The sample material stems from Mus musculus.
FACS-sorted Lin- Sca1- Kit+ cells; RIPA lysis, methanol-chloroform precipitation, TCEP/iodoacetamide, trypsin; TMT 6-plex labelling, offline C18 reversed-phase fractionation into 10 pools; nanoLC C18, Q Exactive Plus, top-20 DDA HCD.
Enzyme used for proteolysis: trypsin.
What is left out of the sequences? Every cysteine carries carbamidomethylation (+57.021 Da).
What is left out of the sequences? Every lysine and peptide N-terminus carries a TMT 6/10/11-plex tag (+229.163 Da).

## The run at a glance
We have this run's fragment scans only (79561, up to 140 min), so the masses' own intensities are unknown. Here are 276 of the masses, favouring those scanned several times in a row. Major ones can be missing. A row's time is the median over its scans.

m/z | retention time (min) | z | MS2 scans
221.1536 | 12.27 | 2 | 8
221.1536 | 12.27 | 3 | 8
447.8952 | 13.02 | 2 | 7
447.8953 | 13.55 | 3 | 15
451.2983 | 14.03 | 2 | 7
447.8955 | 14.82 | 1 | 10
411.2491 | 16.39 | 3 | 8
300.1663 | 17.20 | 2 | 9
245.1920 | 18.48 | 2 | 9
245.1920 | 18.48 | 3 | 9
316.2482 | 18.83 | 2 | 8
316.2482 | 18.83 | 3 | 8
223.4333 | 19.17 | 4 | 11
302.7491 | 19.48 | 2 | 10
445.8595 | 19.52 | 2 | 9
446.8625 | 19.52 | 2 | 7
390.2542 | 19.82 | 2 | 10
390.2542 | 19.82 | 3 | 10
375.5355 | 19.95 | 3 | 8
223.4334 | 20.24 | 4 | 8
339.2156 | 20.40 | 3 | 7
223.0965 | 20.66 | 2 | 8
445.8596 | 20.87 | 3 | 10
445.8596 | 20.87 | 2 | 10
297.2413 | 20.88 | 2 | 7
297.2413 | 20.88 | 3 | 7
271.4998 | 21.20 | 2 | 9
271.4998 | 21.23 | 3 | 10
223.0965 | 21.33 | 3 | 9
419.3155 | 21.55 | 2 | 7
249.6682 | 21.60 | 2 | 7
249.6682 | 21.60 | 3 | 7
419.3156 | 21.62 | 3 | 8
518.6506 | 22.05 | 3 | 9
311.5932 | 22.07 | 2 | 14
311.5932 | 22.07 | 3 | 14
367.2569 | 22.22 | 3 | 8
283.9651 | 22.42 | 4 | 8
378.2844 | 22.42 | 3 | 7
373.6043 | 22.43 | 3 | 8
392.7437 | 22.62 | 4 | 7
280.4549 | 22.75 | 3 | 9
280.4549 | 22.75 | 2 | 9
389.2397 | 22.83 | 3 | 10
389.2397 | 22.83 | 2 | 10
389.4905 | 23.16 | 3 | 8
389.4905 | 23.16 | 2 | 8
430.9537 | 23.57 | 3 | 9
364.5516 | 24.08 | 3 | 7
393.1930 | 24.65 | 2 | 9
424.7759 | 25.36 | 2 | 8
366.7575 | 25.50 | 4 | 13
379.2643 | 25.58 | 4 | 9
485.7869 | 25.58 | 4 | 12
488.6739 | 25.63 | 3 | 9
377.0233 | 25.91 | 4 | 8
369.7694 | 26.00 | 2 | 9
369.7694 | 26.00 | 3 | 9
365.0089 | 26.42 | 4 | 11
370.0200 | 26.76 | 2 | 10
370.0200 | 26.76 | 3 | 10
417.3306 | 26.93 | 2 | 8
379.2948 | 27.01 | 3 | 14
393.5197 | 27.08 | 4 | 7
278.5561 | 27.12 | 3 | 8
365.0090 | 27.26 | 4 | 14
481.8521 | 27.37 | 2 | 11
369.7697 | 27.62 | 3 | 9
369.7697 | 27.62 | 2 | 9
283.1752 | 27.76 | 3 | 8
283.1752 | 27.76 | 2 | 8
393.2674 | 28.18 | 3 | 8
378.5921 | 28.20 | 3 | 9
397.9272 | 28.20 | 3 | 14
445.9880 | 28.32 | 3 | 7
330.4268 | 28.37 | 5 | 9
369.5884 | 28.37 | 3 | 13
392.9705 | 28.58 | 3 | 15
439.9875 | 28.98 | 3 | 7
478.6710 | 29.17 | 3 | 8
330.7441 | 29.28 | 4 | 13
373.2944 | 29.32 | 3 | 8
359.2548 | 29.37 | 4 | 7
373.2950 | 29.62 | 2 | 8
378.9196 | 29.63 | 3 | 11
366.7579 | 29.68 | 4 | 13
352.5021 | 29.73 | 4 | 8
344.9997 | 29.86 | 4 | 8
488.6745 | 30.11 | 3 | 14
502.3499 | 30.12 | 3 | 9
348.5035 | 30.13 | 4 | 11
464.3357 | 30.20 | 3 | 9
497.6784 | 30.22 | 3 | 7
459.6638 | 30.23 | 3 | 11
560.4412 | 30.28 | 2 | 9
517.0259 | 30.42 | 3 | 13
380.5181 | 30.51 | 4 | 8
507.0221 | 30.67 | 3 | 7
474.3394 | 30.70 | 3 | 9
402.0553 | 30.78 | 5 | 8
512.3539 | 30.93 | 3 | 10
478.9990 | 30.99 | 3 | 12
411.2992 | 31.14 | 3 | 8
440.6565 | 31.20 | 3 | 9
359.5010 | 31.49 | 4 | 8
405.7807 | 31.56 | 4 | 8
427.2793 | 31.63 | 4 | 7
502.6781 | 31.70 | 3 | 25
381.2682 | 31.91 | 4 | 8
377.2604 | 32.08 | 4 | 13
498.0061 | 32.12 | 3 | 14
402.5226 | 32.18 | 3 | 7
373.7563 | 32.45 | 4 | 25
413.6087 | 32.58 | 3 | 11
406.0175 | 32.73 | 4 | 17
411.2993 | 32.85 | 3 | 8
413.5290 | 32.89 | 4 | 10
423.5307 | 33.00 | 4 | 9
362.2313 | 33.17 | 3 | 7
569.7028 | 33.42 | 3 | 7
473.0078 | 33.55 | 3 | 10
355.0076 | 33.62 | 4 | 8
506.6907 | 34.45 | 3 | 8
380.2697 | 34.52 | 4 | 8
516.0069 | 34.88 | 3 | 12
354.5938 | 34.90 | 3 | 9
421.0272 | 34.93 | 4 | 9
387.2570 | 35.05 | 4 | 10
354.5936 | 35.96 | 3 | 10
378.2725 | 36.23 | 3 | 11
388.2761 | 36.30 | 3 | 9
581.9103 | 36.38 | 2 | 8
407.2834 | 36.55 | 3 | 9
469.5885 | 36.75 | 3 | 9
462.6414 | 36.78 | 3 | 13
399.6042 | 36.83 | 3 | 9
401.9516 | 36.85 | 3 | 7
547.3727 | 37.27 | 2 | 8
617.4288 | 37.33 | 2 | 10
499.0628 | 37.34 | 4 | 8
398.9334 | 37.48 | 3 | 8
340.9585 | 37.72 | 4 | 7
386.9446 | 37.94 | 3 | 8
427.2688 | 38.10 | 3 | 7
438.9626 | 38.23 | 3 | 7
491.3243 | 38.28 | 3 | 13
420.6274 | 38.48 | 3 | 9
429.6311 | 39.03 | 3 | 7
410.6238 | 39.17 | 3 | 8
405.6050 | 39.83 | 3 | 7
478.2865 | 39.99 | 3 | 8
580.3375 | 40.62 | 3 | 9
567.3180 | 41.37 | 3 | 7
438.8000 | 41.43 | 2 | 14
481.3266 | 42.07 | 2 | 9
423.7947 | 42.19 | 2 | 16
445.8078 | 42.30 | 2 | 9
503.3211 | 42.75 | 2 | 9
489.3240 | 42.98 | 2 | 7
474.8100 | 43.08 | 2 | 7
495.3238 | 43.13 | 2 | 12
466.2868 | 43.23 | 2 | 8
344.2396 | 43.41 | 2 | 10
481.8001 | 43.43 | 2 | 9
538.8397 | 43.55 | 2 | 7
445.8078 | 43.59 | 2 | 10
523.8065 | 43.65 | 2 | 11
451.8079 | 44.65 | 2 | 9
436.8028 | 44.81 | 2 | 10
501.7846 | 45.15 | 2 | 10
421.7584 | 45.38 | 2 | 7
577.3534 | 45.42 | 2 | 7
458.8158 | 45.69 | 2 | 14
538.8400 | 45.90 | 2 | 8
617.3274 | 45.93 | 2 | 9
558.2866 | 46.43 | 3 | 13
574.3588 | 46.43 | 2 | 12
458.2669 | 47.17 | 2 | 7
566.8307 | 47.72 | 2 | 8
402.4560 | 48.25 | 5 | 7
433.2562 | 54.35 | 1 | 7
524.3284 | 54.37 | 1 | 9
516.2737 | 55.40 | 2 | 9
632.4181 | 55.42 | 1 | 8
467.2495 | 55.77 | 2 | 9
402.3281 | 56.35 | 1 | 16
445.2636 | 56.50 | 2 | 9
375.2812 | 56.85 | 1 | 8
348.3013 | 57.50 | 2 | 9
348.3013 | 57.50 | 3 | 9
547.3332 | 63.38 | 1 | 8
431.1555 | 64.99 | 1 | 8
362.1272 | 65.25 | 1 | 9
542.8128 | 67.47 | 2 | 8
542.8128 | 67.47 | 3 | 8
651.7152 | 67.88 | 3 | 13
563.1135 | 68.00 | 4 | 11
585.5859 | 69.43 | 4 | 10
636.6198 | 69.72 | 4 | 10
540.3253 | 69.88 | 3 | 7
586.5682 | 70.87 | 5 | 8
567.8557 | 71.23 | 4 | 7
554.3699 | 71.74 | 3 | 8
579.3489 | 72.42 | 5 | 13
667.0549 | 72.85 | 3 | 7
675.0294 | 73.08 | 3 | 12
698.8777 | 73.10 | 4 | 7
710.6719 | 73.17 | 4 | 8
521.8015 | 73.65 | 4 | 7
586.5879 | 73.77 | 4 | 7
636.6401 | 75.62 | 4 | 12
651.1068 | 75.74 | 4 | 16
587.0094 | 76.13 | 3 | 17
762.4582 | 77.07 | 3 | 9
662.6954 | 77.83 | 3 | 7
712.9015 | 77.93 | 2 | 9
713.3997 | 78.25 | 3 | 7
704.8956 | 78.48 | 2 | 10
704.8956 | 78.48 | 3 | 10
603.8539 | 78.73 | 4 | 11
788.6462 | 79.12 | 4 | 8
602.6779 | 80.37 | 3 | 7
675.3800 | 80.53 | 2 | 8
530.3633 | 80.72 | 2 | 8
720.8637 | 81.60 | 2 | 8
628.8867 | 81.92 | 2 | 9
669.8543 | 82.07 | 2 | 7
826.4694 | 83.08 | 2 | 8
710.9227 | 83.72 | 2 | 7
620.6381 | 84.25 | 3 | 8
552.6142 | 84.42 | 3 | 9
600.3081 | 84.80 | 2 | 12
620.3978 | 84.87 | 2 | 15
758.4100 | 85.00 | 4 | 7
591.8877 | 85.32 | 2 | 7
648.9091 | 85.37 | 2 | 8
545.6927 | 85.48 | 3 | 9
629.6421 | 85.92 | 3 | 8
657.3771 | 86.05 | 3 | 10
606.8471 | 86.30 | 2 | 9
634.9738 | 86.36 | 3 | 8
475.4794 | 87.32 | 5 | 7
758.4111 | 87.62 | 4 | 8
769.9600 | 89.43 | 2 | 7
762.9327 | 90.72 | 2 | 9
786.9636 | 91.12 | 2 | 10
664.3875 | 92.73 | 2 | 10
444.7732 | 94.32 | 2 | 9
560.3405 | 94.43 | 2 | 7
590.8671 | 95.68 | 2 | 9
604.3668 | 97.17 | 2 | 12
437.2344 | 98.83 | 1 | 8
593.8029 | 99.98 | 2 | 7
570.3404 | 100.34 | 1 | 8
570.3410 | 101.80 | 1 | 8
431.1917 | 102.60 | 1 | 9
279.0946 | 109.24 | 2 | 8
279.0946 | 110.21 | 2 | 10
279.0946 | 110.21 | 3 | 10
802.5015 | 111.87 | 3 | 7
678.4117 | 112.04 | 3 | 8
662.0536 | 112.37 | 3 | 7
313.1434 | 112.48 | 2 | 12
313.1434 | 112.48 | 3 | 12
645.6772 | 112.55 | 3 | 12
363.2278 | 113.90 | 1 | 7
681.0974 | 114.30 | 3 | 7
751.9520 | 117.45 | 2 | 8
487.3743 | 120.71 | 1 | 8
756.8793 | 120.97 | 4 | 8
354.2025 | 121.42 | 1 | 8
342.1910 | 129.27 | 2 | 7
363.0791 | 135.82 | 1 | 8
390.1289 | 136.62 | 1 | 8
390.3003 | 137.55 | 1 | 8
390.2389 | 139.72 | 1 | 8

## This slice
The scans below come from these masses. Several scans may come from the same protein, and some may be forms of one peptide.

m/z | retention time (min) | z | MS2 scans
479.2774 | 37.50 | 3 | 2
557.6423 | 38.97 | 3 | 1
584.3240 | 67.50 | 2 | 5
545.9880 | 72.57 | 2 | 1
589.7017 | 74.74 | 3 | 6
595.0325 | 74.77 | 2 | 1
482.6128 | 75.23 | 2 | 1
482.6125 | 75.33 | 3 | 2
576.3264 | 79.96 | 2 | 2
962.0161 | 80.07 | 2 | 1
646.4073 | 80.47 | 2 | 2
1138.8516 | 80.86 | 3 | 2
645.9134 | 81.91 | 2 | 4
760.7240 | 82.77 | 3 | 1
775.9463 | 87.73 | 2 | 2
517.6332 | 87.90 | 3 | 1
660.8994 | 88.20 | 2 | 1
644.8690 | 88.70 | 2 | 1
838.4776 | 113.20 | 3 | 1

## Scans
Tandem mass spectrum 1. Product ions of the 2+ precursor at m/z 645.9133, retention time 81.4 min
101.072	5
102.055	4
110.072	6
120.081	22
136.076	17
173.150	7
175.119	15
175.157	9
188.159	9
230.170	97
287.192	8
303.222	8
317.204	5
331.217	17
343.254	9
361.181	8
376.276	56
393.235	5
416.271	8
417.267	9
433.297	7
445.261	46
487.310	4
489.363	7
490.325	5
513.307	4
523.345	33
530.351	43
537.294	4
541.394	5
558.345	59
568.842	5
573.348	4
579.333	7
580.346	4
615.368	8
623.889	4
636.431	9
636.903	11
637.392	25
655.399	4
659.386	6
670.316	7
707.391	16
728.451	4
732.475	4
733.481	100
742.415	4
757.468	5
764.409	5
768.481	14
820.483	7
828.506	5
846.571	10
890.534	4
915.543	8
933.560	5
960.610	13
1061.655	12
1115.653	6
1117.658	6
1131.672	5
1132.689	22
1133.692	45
Peak assignments: 120.081: immonium F, 230.170: cleaved tag, 303.222: a1, 331.217: b1, 376.276: y1, 417.267: a2, 445.261: b2, 523.345: y2, 530.351: a3, 558.345: b3, 636.431: y3, 636.903: prec-18^2+, 655.399: b4, 733.481: y4, 768.481: b5, 846.571: y5, 915.543: b6, 960.610: y6
Rank 1: TNLPIFK
Confidence: 98%
Source protein: Sorting nexin-3 (Snx3, O70492) (or a close relative)

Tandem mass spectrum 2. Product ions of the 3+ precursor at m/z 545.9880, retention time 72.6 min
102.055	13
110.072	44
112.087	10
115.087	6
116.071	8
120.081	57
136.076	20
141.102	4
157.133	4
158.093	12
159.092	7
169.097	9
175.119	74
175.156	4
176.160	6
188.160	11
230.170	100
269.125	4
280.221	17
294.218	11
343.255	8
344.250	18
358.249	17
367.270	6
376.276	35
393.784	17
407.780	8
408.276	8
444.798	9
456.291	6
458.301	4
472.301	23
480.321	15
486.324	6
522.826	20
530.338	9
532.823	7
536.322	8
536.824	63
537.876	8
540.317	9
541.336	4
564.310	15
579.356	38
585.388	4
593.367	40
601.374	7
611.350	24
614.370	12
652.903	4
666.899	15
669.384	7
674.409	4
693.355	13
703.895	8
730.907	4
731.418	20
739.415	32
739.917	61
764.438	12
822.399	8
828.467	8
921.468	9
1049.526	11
Peak assignments: 102.055: immonium E, 112.087: immonium R-17, 120.081: immonium F, 158.093: y1-17, 175.119: y1, 230.170: cleaved tag, 294.218: b1^2+, 358.249: b2^2+, 407.780: b3^2+, 472.301: b4^2+, 536.824: b5^2+, 540.317: prec-17^3+, 564.310: y4, 593.367: b6^2+, 666.899: b7^2+, 693.355: y5, 731.418: b8^2+, 822.399: y6, 921.468: y7, 1049.526: y8
Rank 1: KQVEELFER
Confidence: 99%
Source protein: General transcription factor II-I (Gtf2i, Q9ESZ8)

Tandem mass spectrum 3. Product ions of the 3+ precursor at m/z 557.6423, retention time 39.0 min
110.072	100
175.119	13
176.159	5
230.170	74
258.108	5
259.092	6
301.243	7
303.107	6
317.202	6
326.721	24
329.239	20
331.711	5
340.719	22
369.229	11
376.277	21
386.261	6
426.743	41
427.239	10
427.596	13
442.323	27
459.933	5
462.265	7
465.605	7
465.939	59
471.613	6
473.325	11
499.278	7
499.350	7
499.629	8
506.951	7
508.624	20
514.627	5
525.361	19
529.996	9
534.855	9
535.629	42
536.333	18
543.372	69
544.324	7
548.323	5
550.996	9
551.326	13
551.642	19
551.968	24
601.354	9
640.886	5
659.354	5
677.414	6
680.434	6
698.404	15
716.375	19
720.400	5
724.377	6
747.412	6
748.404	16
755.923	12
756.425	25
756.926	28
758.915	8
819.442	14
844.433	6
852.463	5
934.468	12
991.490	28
Peak assignments: 110.072: immonium H, 230.170: cleaved tag, 258.108: y2-18, 259.092: y2-17, 301.243: a1, 329.239: b1, 331.711: b4-18^2+, 340.719: b4^2+, 369.229: b5^2+, 426.743: b6^2+, 442.323: b2, 462.265: b7^2+, 525.361: b3-18, 543.372: b3, 551.642: prec-18^3+, 551.968: prec-17^3+, 601.354: internal-KDQ, 640.886: b8^2+, 659.354: internal-DAKD, 680.434: b4, 698.404: b9^2+, 748.404: y4, 819.442: y5, 934.468: y6, 991.490: y7
Rank 1: VITHGDAKDQE
Confidence: 99%
Source protein: Myosin regulatory light chain 11 (Myl11, P97457)

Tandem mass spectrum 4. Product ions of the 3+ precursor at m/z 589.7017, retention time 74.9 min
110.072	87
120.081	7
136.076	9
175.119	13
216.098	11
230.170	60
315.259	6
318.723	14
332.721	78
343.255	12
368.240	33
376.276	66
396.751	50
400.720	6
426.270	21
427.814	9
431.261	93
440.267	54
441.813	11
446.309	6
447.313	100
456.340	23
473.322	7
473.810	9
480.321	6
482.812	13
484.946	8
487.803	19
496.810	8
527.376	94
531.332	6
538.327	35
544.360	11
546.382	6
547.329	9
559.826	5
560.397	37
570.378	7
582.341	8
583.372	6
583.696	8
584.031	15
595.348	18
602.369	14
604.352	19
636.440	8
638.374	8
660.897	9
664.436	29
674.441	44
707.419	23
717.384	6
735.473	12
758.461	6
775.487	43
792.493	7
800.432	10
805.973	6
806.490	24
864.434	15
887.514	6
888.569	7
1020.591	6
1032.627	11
Peak assignments: 110.072: immonium H, 216.098: internal-TN, 230.170: cleaved tag, 315.259: a1, 332.721: b4^2+, 343.255: b1, 368.240: b5^2+, 376.276: y1, 396.751: b6^2+, 431.261: b7-18^2+, 440.267: b7^2+, 447.313: y2, 456.340: b2, 487.803: b8-18^2+, 496.810: b8^2+, 527.376: b3, 538.327: b9-18^2+, 547.329: b9^2+, 560.397: y3, 583.696: prec-18^3+, 584.031: prec-17^3+, 595.348: b10-18^2+, 604.352: b10^2+, 636.440: a4, 660.897: b11^2+, 664.436: b4, 674.441: y4, 735.473: b5, 758.461: y5-17, 775.487: y5, 792.493: b6, 888.569: y6, 1032.627: y8
Rank 1: LIAHAGSLTNLAK
Confidence: 99%
Source protein: Nucleolar protein 56 (Nop56, Q9D6Z1)

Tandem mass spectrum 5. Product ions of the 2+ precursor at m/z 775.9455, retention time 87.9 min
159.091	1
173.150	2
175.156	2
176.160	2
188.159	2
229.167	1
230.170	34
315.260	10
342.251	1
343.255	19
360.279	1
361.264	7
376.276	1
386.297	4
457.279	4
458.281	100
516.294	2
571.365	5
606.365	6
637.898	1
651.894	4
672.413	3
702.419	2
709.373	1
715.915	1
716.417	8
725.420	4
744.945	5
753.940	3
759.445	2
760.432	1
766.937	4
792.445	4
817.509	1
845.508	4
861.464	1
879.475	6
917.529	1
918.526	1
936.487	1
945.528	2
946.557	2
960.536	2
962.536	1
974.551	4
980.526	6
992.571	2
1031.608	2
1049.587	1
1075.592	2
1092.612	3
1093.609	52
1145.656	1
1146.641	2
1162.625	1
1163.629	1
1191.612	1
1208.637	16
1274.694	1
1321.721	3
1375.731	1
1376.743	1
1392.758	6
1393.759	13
Peak assignments: 159.091: immonium W, 230.170: cleaved tag, 315.260: a1, 343.255: b1, 458.281: b2, 571.365: b3, 606.365: y3, 651.894: b7^2+, 672.413: b4, 716.417: b8^2+, 759.445: b5, 766.937: prec-18^2+, 792.445: y4, 861.464: y5-18, 879.475: y5, 917.529: a6, 918.526: a6 13C, 945.528: b6, 980.526: y6, 1075.592: y7-18, 1093.609: y7, 1191.612: y8-17, 1208.637: y8
Rank 1: LN[Deamidated]LTSWKET
Confidence: 99%
Source protein: Myeloperoxidase (Mpo, P11247)

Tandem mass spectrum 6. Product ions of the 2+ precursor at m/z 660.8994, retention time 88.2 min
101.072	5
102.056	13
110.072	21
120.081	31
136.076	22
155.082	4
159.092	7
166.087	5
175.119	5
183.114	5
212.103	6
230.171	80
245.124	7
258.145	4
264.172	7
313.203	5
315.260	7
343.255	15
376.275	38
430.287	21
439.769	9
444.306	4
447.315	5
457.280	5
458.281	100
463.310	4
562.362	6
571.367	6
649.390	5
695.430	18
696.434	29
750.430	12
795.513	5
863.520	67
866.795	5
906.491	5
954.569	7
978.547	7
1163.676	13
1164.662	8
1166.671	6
Relative to scan 5, this peptide measures about 230.09 Da lighter. Shared peaks include that scan's b1, b2 and b3. Moved by the same mass: that scan's y3 to 376.275 (y1 here), y4 to 562.362 (y2 here), y5 to 649.390 (y3 here), y6 to 750.430 (y4 here), y7 to 863.520 (y5 here).
Peak assignments: 159.092: immonium W, 230.171: cleaved tag, 315.260: a1, 343.255: b1, 376.275: y1, 430.287: a2, 458.281: b2, 562.362: y2, 571.367: b3, 649.390: y3, 750.430: y4, 863.520: y5, 978.547: y6
Rank 1: LN[Deamidated]LTSWK
Confidence: 99%
Source protein: Myeloperoxidase (Mpo, P11247)

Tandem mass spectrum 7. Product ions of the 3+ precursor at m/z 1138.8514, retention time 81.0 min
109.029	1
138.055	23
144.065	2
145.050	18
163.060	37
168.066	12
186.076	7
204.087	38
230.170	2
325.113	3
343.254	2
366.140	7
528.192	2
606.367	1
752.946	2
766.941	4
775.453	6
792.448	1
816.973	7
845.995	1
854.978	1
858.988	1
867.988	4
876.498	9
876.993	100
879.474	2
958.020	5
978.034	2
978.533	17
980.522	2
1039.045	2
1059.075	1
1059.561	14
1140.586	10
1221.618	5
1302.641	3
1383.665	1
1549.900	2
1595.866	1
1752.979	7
Peak assignments: 138.055: oxonium HexNAc fragment, 144.065: oxonium HexNAc fragment, 168.066: oxonium HexNAc-2H2O, 186.076: oxonium HexNAc-H2O, 204.087: oxonium HexNAc, 230.170: cleaved tag, 343.254: b1, 366.140: oxonium HexHexNAc, 528.192: oxonium Hex2HexNAc, 606.367: y3, 775.453: Y0^2+, 792.448: y4, 876.993: Y1^2+, 879.474: y5, 978.533: Y2^2+, 980.522: y6, 1059.561: Y3^2+, 1140.586: Y4^2+, 1221.618: Y5^2+, 1549.900: Y0, 1752.979: Y1
Rank 1: LN[Glycan:HexNAc2Hex9]LTSWKET
Confidence: 90%
Source protein: Myeloperoxidase (Mpo, P11247)

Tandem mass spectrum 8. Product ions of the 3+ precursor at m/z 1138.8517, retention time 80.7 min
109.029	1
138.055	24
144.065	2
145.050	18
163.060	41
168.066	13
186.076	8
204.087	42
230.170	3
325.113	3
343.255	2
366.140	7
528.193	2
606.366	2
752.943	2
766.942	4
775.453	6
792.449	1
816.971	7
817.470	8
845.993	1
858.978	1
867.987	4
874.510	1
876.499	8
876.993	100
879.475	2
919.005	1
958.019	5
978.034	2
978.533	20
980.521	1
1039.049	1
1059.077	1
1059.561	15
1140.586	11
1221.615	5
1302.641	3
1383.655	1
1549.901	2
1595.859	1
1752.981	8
Peak assignments: 138.055: oxonium HexNAc fragment, 144.065: oxonium HexNAc fragment, 168.066: oxonium HexNAc-2H2O, 186.076: oxonium HexNAc-H2O, 204.087: oxonium HexNAc, 230.170: cleaved tag, 343.255: b1, 366.140: oxonium HexHexNAc, 528.193: oxonium Hex2HexNAc, 606.366: y3, 775.453: Y0^2+, 792.449: y4, 876.993: Y1^2+, 879.475: y5, 978.533: Y2^2+, 980.521: y6, 1059.561: Y3^2+, 1140.586: Y4^2+, 1221.615: Y5^2+, 1549.901: Y0, 1752.981: Y1
Rank 1: LN[Glycan:HexNAc2Hex9]LTSWKET
Confidence: 90%
Source protein: Myeloperoxidase (Mpo, P11247)

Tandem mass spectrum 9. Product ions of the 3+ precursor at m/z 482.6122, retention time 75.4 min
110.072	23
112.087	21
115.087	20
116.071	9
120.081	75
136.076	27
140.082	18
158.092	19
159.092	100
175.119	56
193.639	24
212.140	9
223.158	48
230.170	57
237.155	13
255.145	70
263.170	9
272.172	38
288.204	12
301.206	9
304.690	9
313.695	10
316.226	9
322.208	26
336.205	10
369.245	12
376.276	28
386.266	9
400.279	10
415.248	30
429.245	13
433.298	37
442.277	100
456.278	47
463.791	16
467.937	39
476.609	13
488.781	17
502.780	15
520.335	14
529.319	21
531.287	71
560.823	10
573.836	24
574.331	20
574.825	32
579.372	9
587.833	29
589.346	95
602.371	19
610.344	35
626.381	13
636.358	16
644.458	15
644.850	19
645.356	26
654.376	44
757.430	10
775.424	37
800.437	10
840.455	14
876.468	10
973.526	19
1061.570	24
Peak assignments: 112.087: immonium R-17, 120.081: immonium F, 158.092: y1-17, 159.092: immonium W, 175.119: y1, 193.639: b1^2+, 230.170: cleaved tag, 237.155: b2^2+, 255.145: y2-17, 272.172: y2, 336.205: b4^2+, 429.245: b5^2+, 442.277: y4, 456.278: b2-17, 476.609: prec-18^3+, 502.780: b6^2+, 531.287: b7^2+, 587.833: b8^2+, 589.346: y5, 636.358: b9^2+, 654.376: b4-17, 775.424: y6, 840.455: b5-17, 876.468: y7, 973.526: y8, 1061.570: b7
Rank 1: RSPTWFGIPR
Confidence: 99%
Source protein: General transcription factor II-I (Gtf2i, Q9ESZ8)

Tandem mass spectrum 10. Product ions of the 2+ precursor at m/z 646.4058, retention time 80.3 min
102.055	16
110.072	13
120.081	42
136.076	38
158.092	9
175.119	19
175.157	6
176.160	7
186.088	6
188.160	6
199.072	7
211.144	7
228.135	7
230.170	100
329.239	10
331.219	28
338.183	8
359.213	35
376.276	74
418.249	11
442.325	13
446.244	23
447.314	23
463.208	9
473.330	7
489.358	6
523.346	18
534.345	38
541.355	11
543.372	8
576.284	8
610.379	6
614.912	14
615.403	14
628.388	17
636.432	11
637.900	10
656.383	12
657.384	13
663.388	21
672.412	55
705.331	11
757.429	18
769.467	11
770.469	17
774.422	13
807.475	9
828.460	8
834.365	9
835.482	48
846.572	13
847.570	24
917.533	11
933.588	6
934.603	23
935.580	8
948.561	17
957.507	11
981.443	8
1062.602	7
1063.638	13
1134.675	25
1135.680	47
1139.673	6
Peak assignments: 102.055: immonium E, 120.081: immonium F, 230.170: cleaved tag, 331.219: a1, 359.213: b1, 376.276: y1, 418.249: a2, 446.244: b2, 523.346: y2, 628.388: a4, 636.432: y3, 637.900: prec-17^2+, 656.383: b4, 769.467: b5, 846.572: y5, 933.588: y6
Rank 1: ESPLLFK
Confidence: 60%
Lower-ranked matches: none of these (40%)

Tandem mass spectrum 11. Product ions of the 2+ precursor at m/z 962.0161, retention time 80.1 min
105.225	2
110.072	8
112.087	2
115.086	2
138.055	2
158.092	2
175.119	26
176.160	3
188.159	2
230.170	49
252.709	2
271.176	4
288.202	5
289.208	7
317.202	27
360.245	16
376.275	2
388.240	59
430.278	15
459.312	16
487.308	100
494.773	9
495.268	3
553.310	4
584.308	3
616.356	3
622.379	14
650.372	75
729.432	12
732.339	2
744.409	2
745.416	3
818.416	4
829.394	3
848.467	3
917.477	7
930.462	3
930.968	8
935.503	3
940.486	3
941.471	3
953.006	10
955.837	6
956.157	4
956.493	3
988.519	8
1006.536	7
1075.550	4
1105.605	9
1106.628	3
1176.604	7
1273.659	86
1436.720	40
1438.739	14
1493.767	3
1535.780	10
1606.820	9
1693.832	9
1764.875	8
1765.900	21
Peak assignments: 112.087: immonium R-17, 158.092: y1-17, 175.119: y1, 230.170: cleaved tag, 271.176: y2-17, 288.202: y2, 289.208: a1, 317.202: b1, 360.245: a2, 388.240: b2, 430.278: y4, 459.312: a3, 487.308: b3, 494.773: y9^2+, 622.379: a4, 650.372: b4, 818.416: y7, 848.467: b6, 917.477: y8, 935.503: b7, 953.006: prec-18^2+, 988.519: y9, 1006.536: b8, 1075.550: y10, 1105.605: b9, 1176.604: y11, 1273.659: y12, 1436.720: y13, 1493.767: b12, 1535.780: y14, 1606.820: y15
Rank 1: SAVYPTSAVQMEAALR
Confidence: 99%
Source protein: Mitochondrial peptide methionine sulfoxide reductase (Msra, Q9D6Y7)

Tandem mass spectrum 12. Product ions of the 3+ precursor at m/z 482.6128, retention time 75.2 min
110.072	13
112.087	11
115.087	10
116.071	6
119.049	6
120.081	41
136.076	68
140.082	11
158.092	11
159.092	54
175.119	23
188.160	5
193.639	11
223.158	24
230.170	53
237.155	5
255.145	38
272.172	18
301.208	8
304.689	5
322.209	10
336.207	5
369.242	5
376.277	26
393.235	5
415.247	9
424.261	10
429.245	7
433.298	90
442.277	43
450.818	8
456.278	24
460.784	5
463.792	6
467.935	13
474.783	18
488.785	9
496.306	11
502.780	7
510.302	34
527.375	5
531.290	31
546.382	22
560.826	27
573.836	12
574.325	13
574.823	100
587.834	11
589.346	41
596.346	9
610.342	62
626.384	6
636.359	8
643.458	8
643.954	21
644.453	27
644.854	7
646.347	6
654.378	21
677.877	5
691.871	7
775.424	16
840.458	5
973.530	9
The same precursor as scan 9 and at about the same time. The peaks in common include scan 9's b8^2+, b9^2+, y1, y2, y4, y5, y6 and y8.
Peak assignments: 112.087: immonium R-17, 120.081: immonium F, 158.092: y1-17, 159.092: immonium W, 175.119: y1, 193.639: b1^2+, 230.170: cleaved tag, 237.155: b2^2+, 255.145: y2-17, 272.172: y2, 336.207: b4^2+, 429.245: b5^2+, 442.277: y4, 456.278: b2-17, 502.780: b6^2+, 531.290: b7^2+, 587.834: b8^2+, 589.346: y5, 636.359: b9^2+, 654.378: b4-17, 775.424: y6, 840.458: b5-17, 973.530: y8
Rank 1: RSPTWFGIPR
Confidence: 99%
Source protein: General transcription factor II-I (Gtf2i, Q9ESZ8)

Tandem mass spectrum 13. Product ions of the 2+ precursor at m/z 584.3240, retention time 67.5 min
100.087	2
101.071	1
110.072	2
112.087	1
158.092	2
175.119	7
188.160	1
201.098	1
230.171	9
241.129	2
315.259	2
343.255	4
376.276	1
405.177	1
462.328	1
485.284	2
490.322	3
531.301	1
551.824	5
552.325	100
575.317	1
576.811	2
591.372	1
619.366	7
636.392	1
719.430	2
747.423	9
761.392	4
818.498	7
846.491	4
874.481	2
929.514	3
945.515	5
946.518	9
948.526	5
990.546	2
Peak assignments: 101.071: immonium Q, 112.087: immonium R-17, 158.092: y1-17, 175.119: y1, 230.171: cleaved tag, 315.259: a1, 343.255: b1, 462.328: a2, 485.284: y4-64, 490.322: b2, 552.325: prec-64^2+, 575.317: prec-18^2+, 591.372: a3, 619.366: b3, 719.430: a4, 747.423: b4, 761.392: y6-64, 818.498: a5, 846.491: b5
Rank 1: LFEQVM[Oxidation]R
Confidence: 99%
Source protein: Myeloperoxidase (Mpo, P11247)

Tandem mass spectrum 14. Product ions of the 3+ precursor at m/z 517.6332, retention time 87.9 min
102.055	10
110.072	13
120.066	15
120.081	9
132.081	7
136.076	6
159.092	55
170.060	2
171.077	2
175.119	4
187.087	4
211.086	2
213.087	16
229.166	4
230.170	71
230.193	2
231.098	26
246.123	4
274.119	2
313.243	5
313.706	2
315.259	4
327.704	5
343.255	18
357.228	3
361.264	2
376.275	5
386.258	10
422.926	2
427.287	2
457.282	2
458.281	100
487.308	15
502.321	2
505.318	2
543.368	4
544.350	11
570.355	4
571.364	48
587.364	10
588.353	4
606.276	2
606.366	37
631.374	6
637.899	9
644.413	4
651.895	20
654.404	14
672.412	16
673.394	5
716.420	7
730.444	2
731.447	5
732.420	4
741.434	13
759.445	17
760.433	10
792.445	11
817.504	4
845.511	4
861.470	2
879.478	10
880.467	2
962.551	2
Same neutral mass as scan 5, at another charge and at about the same time. The peaks in common include that scan's b3, b4, b5, b7^2+, b8^2+, y3, y4 and y5.
Peak assignments: 102.055: y1-18, 120.066: y1, 159.092: immonium W, 230.170: cleaved tag, 231.098: y2-18, 246.123: internal-SW-28, 274.119: internal-SW, 315.259: a1, 343.255: b1, 458.281: b2, 487.308: internal-KE, 543.368: a3, 571.364: b3, 588.353: y3-18, 606.366: y3, 631.374: internal-SWK, 651.895: b7^2+, 654.404: b4-18, 672.412: b4, 716.420: b8^2+, 731.447: a5, 732.420: internal-TSWK, 741.434: b5-18, 759.445: b5, 792.445: y4, 861.470: y5-18, 879.478: y5
Rank 1: LN[Deamidated]LTSWKET
Confidence: 99%
Source protein: Myeloperoxidase (Mpo, P11247)

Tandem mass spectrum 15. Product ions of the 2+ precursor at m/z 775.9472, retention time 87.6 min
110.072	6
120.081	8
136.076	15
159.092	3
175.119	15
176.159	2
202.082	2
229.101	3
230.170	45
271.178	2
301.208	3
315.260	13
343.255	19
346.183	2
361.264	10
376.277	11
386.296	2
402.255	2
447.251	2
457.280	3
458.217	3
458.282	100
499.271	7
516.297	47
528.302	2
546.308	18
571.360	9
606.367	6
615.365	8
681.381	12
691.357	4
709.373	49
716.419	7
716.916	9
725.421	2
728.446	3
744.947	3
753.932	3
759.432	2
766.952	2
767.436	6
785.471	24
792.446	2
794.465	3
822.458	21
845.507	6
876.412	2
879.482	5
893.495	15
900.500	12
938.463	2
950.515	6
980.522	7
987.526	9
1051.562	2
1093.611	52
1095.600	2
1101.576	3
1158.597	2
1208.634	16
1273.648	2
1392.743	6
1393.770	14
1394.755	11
The same neutral mass as scan 14, in a different charge state and at about the same time. Shared peaks include that scan's b1, b2, b3, b8^2+, y3, y4 and y5.
Peak assignments: 159.092: immonium W, 230.170: cleaved tag, 315.260: a1, 343.255: b1, 458.282: b2, 571.360: b3, 606.367: y3, 716.419: b8^2+, 716.916: b8^2+ 13C, 766.952: prec-18^2+, 767.436: prec-17^2+, 792.446: y4, 879.482: y5, 980.522: y6, 1093.611: y7, 1208.634: y8
Rank 1: LN[Deamidated]LTSWKET
Confidence: 99%
Source protein: Myeloperoxidase (Mpo, P11247)

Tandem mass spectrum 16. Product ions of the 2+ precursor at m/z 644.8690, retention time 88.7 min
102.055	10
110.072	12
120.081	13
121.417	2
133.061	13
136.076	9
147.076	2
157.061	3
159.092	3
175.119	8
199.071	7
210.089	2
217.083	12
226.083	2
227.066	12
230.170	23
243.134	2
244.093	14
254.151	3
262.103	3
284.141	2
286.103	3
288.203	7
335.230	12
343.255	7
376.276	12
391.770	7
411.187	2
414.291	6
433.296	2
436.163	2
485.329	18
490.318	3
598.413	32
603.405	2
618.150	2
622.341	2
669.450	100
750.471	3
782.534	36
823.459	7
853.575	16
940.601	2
Peak assignments: 102.055: immonium E, 133.061: y1, 199.071: internal-SE-18, 217.083: internal-SE, 230.170: cleaved tag, 244.093: y2-18, 262.103: y2, 343.255: b1, 414.291: b2, 436.163: y4, 485.329: b3, 598.413: b4, 669.450: b5, 782.534: b6, 853.575: b7, 940.601: b8
Rank 1: LAALALASSEN
Confidence: 99%
Source protein: Nucleolar protein 56 (Nop56, Q9D6Z1)

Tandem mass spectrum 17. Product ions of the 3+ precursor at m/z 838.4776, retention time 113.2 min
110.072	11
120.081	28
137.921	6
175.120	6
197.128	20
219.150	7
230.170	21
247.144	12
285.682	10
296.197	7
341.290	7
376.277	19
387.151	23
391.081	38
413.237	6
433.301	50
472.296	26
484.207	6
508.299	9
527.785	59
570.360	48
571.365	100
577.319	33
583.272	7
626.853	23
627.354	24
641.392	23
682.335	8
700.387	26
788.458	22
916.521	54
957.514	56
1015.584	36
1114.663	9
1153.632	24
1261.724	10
Peak assignments: 110.072: immonium H, 120.081: immonium F, 197.128: internal-VP, 219.150: internal-VF-28, 230.170: cleaved tag, 247.144: internal-VF, 285.682: y3^2+, 296.197: internal-PVV, 376.277: y1, 387.151: internal-PSSD, 433.301: y2, 472.296: b2, 484.207: internal-PSSDP, 508.299: y8^2+, 570.360: y3, 571.365: b3, 583.272: internal-PSSDPV, 641.392: y4, 788.458: y5, 916.521: y7, 957.514: b7, 1015.584: y8, 1114.663: y9, 1153.632: b9, 1261.724: y10
Rank 1: ELVPSSDPVVFVVGAFAHGK
Confidence: 99%
Source protein: Ribosomal RNA small subunit methyltransferase NEP1 (Emg1, O35130)

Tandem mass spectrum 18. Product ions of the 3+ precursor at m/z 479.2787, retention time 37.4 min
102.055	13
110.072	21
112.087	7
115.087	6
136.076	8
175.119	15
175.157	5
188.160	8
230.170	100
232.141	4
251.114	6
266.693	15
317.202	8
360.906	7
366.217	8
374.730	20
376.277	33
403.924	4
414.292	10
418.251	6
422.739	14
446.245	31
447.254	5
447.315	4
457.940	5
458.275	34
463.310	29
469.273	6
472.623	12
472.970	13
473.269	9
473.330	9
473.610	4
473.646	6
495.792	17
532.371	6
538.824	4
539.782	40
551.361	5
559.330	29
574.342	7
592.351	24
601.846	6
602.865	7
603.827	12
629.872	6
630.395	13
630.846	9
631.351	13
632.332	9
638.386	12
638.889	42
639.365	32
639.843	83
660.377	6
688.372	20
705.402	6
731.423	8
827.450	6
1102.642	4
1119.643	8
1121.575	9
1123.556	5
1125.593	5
Peak assignments: 102.055: immonium E, 112.087: immonium R-17, 230.170: cleaved tag, 317.202: b1, 366.217: y4-17^2+, 374.730: y4^2+, 376.277: y1, 418.251: a2, 422.739: b5^2+, 446.245: b2, 463.310: y2, 473.269: prec-18^3+, 495.792: y6^2+, 559.330: b3, 574.342: y3-18, 592.351: y3, 660.377: a4, 688.372: b4, 731.423: y4-17, 827.450: b5-17
Rank 1: SELERESK
Confidence: 99%
Source protein: Sorting nexin-3 (Snx3, O70492)

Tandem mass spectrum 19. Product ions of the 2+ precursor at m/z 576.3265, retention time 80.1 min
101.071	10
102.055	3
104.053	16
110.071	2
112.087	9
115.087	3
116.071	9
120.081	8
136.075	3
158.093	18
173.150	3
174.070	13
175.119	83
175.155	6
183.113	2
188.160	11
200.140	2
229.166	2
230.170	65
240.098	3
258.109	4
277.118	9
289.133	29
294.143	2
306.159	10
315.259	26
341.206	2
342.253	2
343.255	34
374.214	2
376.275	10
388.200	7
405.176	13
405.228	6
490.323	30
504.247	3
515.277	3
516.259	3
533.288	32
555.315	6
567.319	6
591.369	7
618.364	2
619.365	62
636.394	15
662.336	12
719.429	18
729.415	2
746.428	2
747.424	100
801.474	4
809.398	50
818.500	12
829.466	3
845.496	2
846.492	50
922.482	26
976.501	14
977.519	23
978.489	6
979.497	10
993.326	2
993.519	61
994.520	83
Against scan 13, this peptide measures about 15.99 Da lighter. Shared peaks include that scan's b1, b2, b3, b4, b5 and y1.
Peak assignments: 101.071: immonium Q, 102.055: immonium E, 104.053: immonium M, 112.087: immonium R-17, 120.081: immonium F, 158.093: y1-17, 175.119: y1, 230.170: cleaved tag, 240.098: internal-EQ-18, 258.109: internal-EQ, 277.118: internal-FE, 289.133: y2-17, 306.159: y2, 315.259: a1, 343.255: b1, 388.200: y3-17, 405.176: internal-FEQ, 405.228: y3, 490.323: b2, 504.247: internal-FEQV, 515.277: y4-18, 516.259: y4-17, 533.288: y4, 567.319: prec-18^2+, 591.369: a3, 619.365: b3, 662.336: y5, 719.429: a4, 729.415: b4-18, 747.424: b4, 809.398: y6, 818.500: a5, 829.466: b5-17, 846.492: b5
Rank 1: LFEQVMR
Confidence: 99%
Source protein: Myeloperoxidase (Mpo, P11247)

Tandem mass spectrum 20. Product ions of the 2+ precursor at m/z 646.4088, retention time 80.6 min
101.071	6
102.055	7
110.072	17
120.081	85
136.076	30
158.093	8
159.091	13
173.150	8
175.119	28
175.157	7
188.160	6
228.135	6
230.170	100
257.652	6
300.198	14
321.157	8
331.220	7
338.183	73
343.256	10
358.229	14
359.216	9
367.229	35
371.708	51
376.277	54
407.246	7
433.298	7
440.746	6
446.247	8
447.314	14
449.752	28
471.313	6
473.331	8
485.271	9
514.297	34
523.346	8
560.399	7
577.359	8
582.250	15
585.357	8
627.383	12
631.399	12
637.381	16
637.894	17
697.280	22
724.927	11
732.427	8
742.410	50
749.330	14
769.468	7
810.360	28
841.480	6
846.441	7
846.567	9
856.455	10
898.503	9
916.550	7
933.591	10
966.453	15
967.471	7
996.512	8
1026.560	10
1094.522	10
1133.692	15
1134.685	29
Peak assignments: 101.071: immonium Q, 120.081: immonium F, 230.170: cleaved tag, 358.229: b1, 376.277: y1, 447.314: y2, 471.313: b2, 560.399: y3, 585.357: b3, 637.894: prec-17^2+, 732.427: b4, 916.550: b6
Rank 1: QLNFLAK
Confidence: 85%
Lower-ranked matches: none of these (15%)

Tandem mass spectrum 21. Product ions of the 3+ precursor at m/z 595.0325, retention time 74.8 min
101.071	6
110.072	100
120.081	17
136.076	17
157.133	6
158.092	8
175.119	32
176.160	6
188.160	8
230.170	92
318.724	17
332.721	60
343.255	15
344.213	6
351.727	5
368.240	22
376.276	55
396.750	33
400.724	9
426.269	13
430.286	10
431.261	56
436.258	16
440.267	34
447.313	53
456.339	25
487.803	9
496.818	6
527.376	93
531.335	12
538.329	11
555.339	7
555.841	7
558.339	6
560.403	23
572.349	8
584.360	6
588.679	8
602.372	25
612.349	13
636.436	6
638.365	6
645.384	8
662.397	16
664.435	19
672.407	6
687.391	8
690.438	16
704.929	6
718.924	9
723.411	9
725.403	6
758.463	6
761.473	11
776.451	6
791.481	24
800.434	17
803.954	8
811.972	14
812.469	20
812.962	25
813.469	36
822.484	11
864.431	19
Peak assignments: no ion series assigned
Rank 1: no confident match

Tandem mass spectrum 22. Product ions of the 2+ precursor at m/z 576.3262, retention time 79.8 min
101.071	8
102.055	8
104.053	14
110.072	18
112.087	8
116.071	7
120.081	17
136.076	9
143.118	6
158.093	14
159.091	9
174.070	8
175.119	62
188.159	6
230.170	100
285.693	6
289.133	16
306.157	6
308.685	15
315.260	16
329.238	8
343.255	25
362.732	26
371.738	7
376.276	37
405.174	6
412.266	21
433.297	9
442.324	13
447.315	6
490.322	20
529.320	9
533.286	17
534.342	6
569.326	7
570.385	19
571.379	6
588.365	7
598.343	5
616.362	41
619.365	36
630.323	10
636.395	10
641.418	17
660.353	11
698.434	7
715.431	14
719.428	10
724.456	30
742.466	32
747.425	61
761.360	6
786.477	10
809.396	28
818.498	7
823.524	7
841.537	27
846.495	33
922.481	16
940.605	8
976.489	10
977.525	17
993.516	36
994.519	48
Same precursor as scan 19 and at about the same time. Recurring here: scan 19's b2, b3, b4, b5, y1, y2, y4 and y6.
Peak assignments: 101.071: immonium Q, 102.055: immonium E, 104.053: immonium M, 112.087: immonium R-17, 120.081: immonium F, 158.093: y1-17, 175.119: y1, 230.170: cleaved tag, 289.133: y2-17, 306.157: y2, 315.260: a1, 343.255: b1, 405.174: internal-FEQ, 490.322: b2, 533.286: y4, 619.365: b3, 719.428: a4, 747.425: b4, 809.396: y6, 818.498: a5, 846.495: b5, 977.525: b6
Rank 1: LFEQVMR
Confidence: 98%
Source protein: Myeloperoxidase (Mpo, P11247)

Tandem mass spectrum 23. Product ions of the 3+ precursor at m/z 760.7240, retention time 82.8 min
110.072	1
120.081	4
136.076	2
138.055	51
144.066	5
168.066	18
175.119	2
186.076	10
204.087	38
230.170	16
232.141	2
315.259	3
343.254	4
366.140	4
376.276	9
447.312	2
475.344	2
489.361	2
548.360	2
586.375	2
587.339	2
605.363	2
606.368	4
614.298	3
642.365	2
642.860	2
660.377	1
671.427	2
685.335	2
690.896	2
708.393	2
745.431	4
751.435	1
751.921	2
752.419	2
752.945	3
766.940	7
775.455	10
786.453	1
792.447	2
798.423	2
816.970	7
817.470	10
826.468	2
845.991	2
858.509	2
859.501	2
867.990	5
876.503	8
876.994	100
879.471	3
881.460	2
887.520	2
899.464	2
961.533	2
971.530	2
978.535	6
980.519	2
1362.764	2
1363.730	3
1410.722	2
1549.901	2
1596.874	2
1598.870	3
Peak assignments: 138.055: oxonium HexNAc fragment, 144.066: oxonium HexNAc fragment, 168.066: oxonium HexNAc-2H2O, 186.076: oxonium HexNAc-H2O, 204.087: oxonium HexNAc, 230.170: cleaved tag, 315.259: a1, 343.254: b1, 366.140: oxonium HexHexNAc, 606.368: y3, 671.427: b4, 775.455: Y0^2+, 792.447: y4, 876.994: Y1^2+, 879.471: y5, 978.535: Y2^2+, 980.519: y6, 1549.901: Y0
Rank 1: LN[Glycan:HexNAc2Hex2]LTSWKET
Confidence: 90%
Source protein: Myeloperoxidase (Mpo, P11247)

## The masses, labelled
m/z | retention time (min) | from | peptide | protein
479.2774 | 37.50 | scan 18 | SELERESK | Snx3
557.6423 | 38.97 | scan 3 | VITHGDAKDQE | Myl11
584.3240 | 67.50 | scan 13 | LFEQVM[Oxidation]R | Mpo
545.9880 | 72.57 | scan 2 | KQVEELFER | Gtf2i
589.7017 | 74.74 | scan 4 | LIAHAGSLTNLAK | Nop56
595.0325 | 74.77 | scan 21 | unlabelled | -
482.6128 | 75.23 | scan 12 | RSPTWFGIPR | Gtf2i
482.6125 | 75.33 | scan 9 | RSPTWFGIPR | Gtf2i
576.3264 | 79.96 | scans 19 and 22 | LFEQVMR | Mpo
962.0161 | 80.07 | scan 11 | SAVYPTSAVQMEAALR | Msra
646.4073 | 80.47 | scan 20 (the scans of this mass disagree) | QLNFLAK | -
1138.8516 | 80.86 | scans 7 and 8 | LN[Glycan:HexNAc2Hex9]LTSWKET | Mpo
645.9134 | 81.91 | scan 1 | TNLPIFK | Snx3 (or a close relative)
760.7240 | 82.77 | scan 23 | LN[Glycan:HexNAc2Hex2]LTSWKET | Mpo
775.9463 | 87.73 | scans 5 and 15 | LN[Deamidated]LTSWKET | Mpo
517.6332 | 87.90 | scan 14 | LN[Deamidated]LTSWKET | Mpo
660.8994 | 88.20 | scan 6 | LN[Deamidated]LTSWK | Mpo
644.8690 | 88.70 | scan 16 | LAALALASSEN | Nop56
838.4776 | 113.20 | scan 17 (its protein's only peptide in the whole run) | ELVPSSDPVVFVVGAFAHGK | Emg1 (rests on one peptide)

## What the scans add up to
- Scans 1 and 18: 2 peptides of Sorting nexin-3 (Snx3, O70492). These scans cover residues 55-61 and 79-86 of its 162 residues. 1 of the peptides could also come from a close relative.
- Scans 2, 9 and 12: 2 peptides of General transcription factor II-I (Gtf2i, Q9ESZ8). These scans cover residues 363-371 and 619-628 of its 998 residues.
- Scans 4 and 16: 2 peptides of Nucleolar protein 56 (Nop56, Q9D6Z1). These scans cover residues 308-320 and 454-464 of its 580 residues.
- Scans 5, 6, 7, 8, 13, 14, 15, 19, 22 and 23: 3 peptides of Myeloperoxidase (Mpo, P11247). These scans cover residues 546-552 and 710-718 of its 718 residues.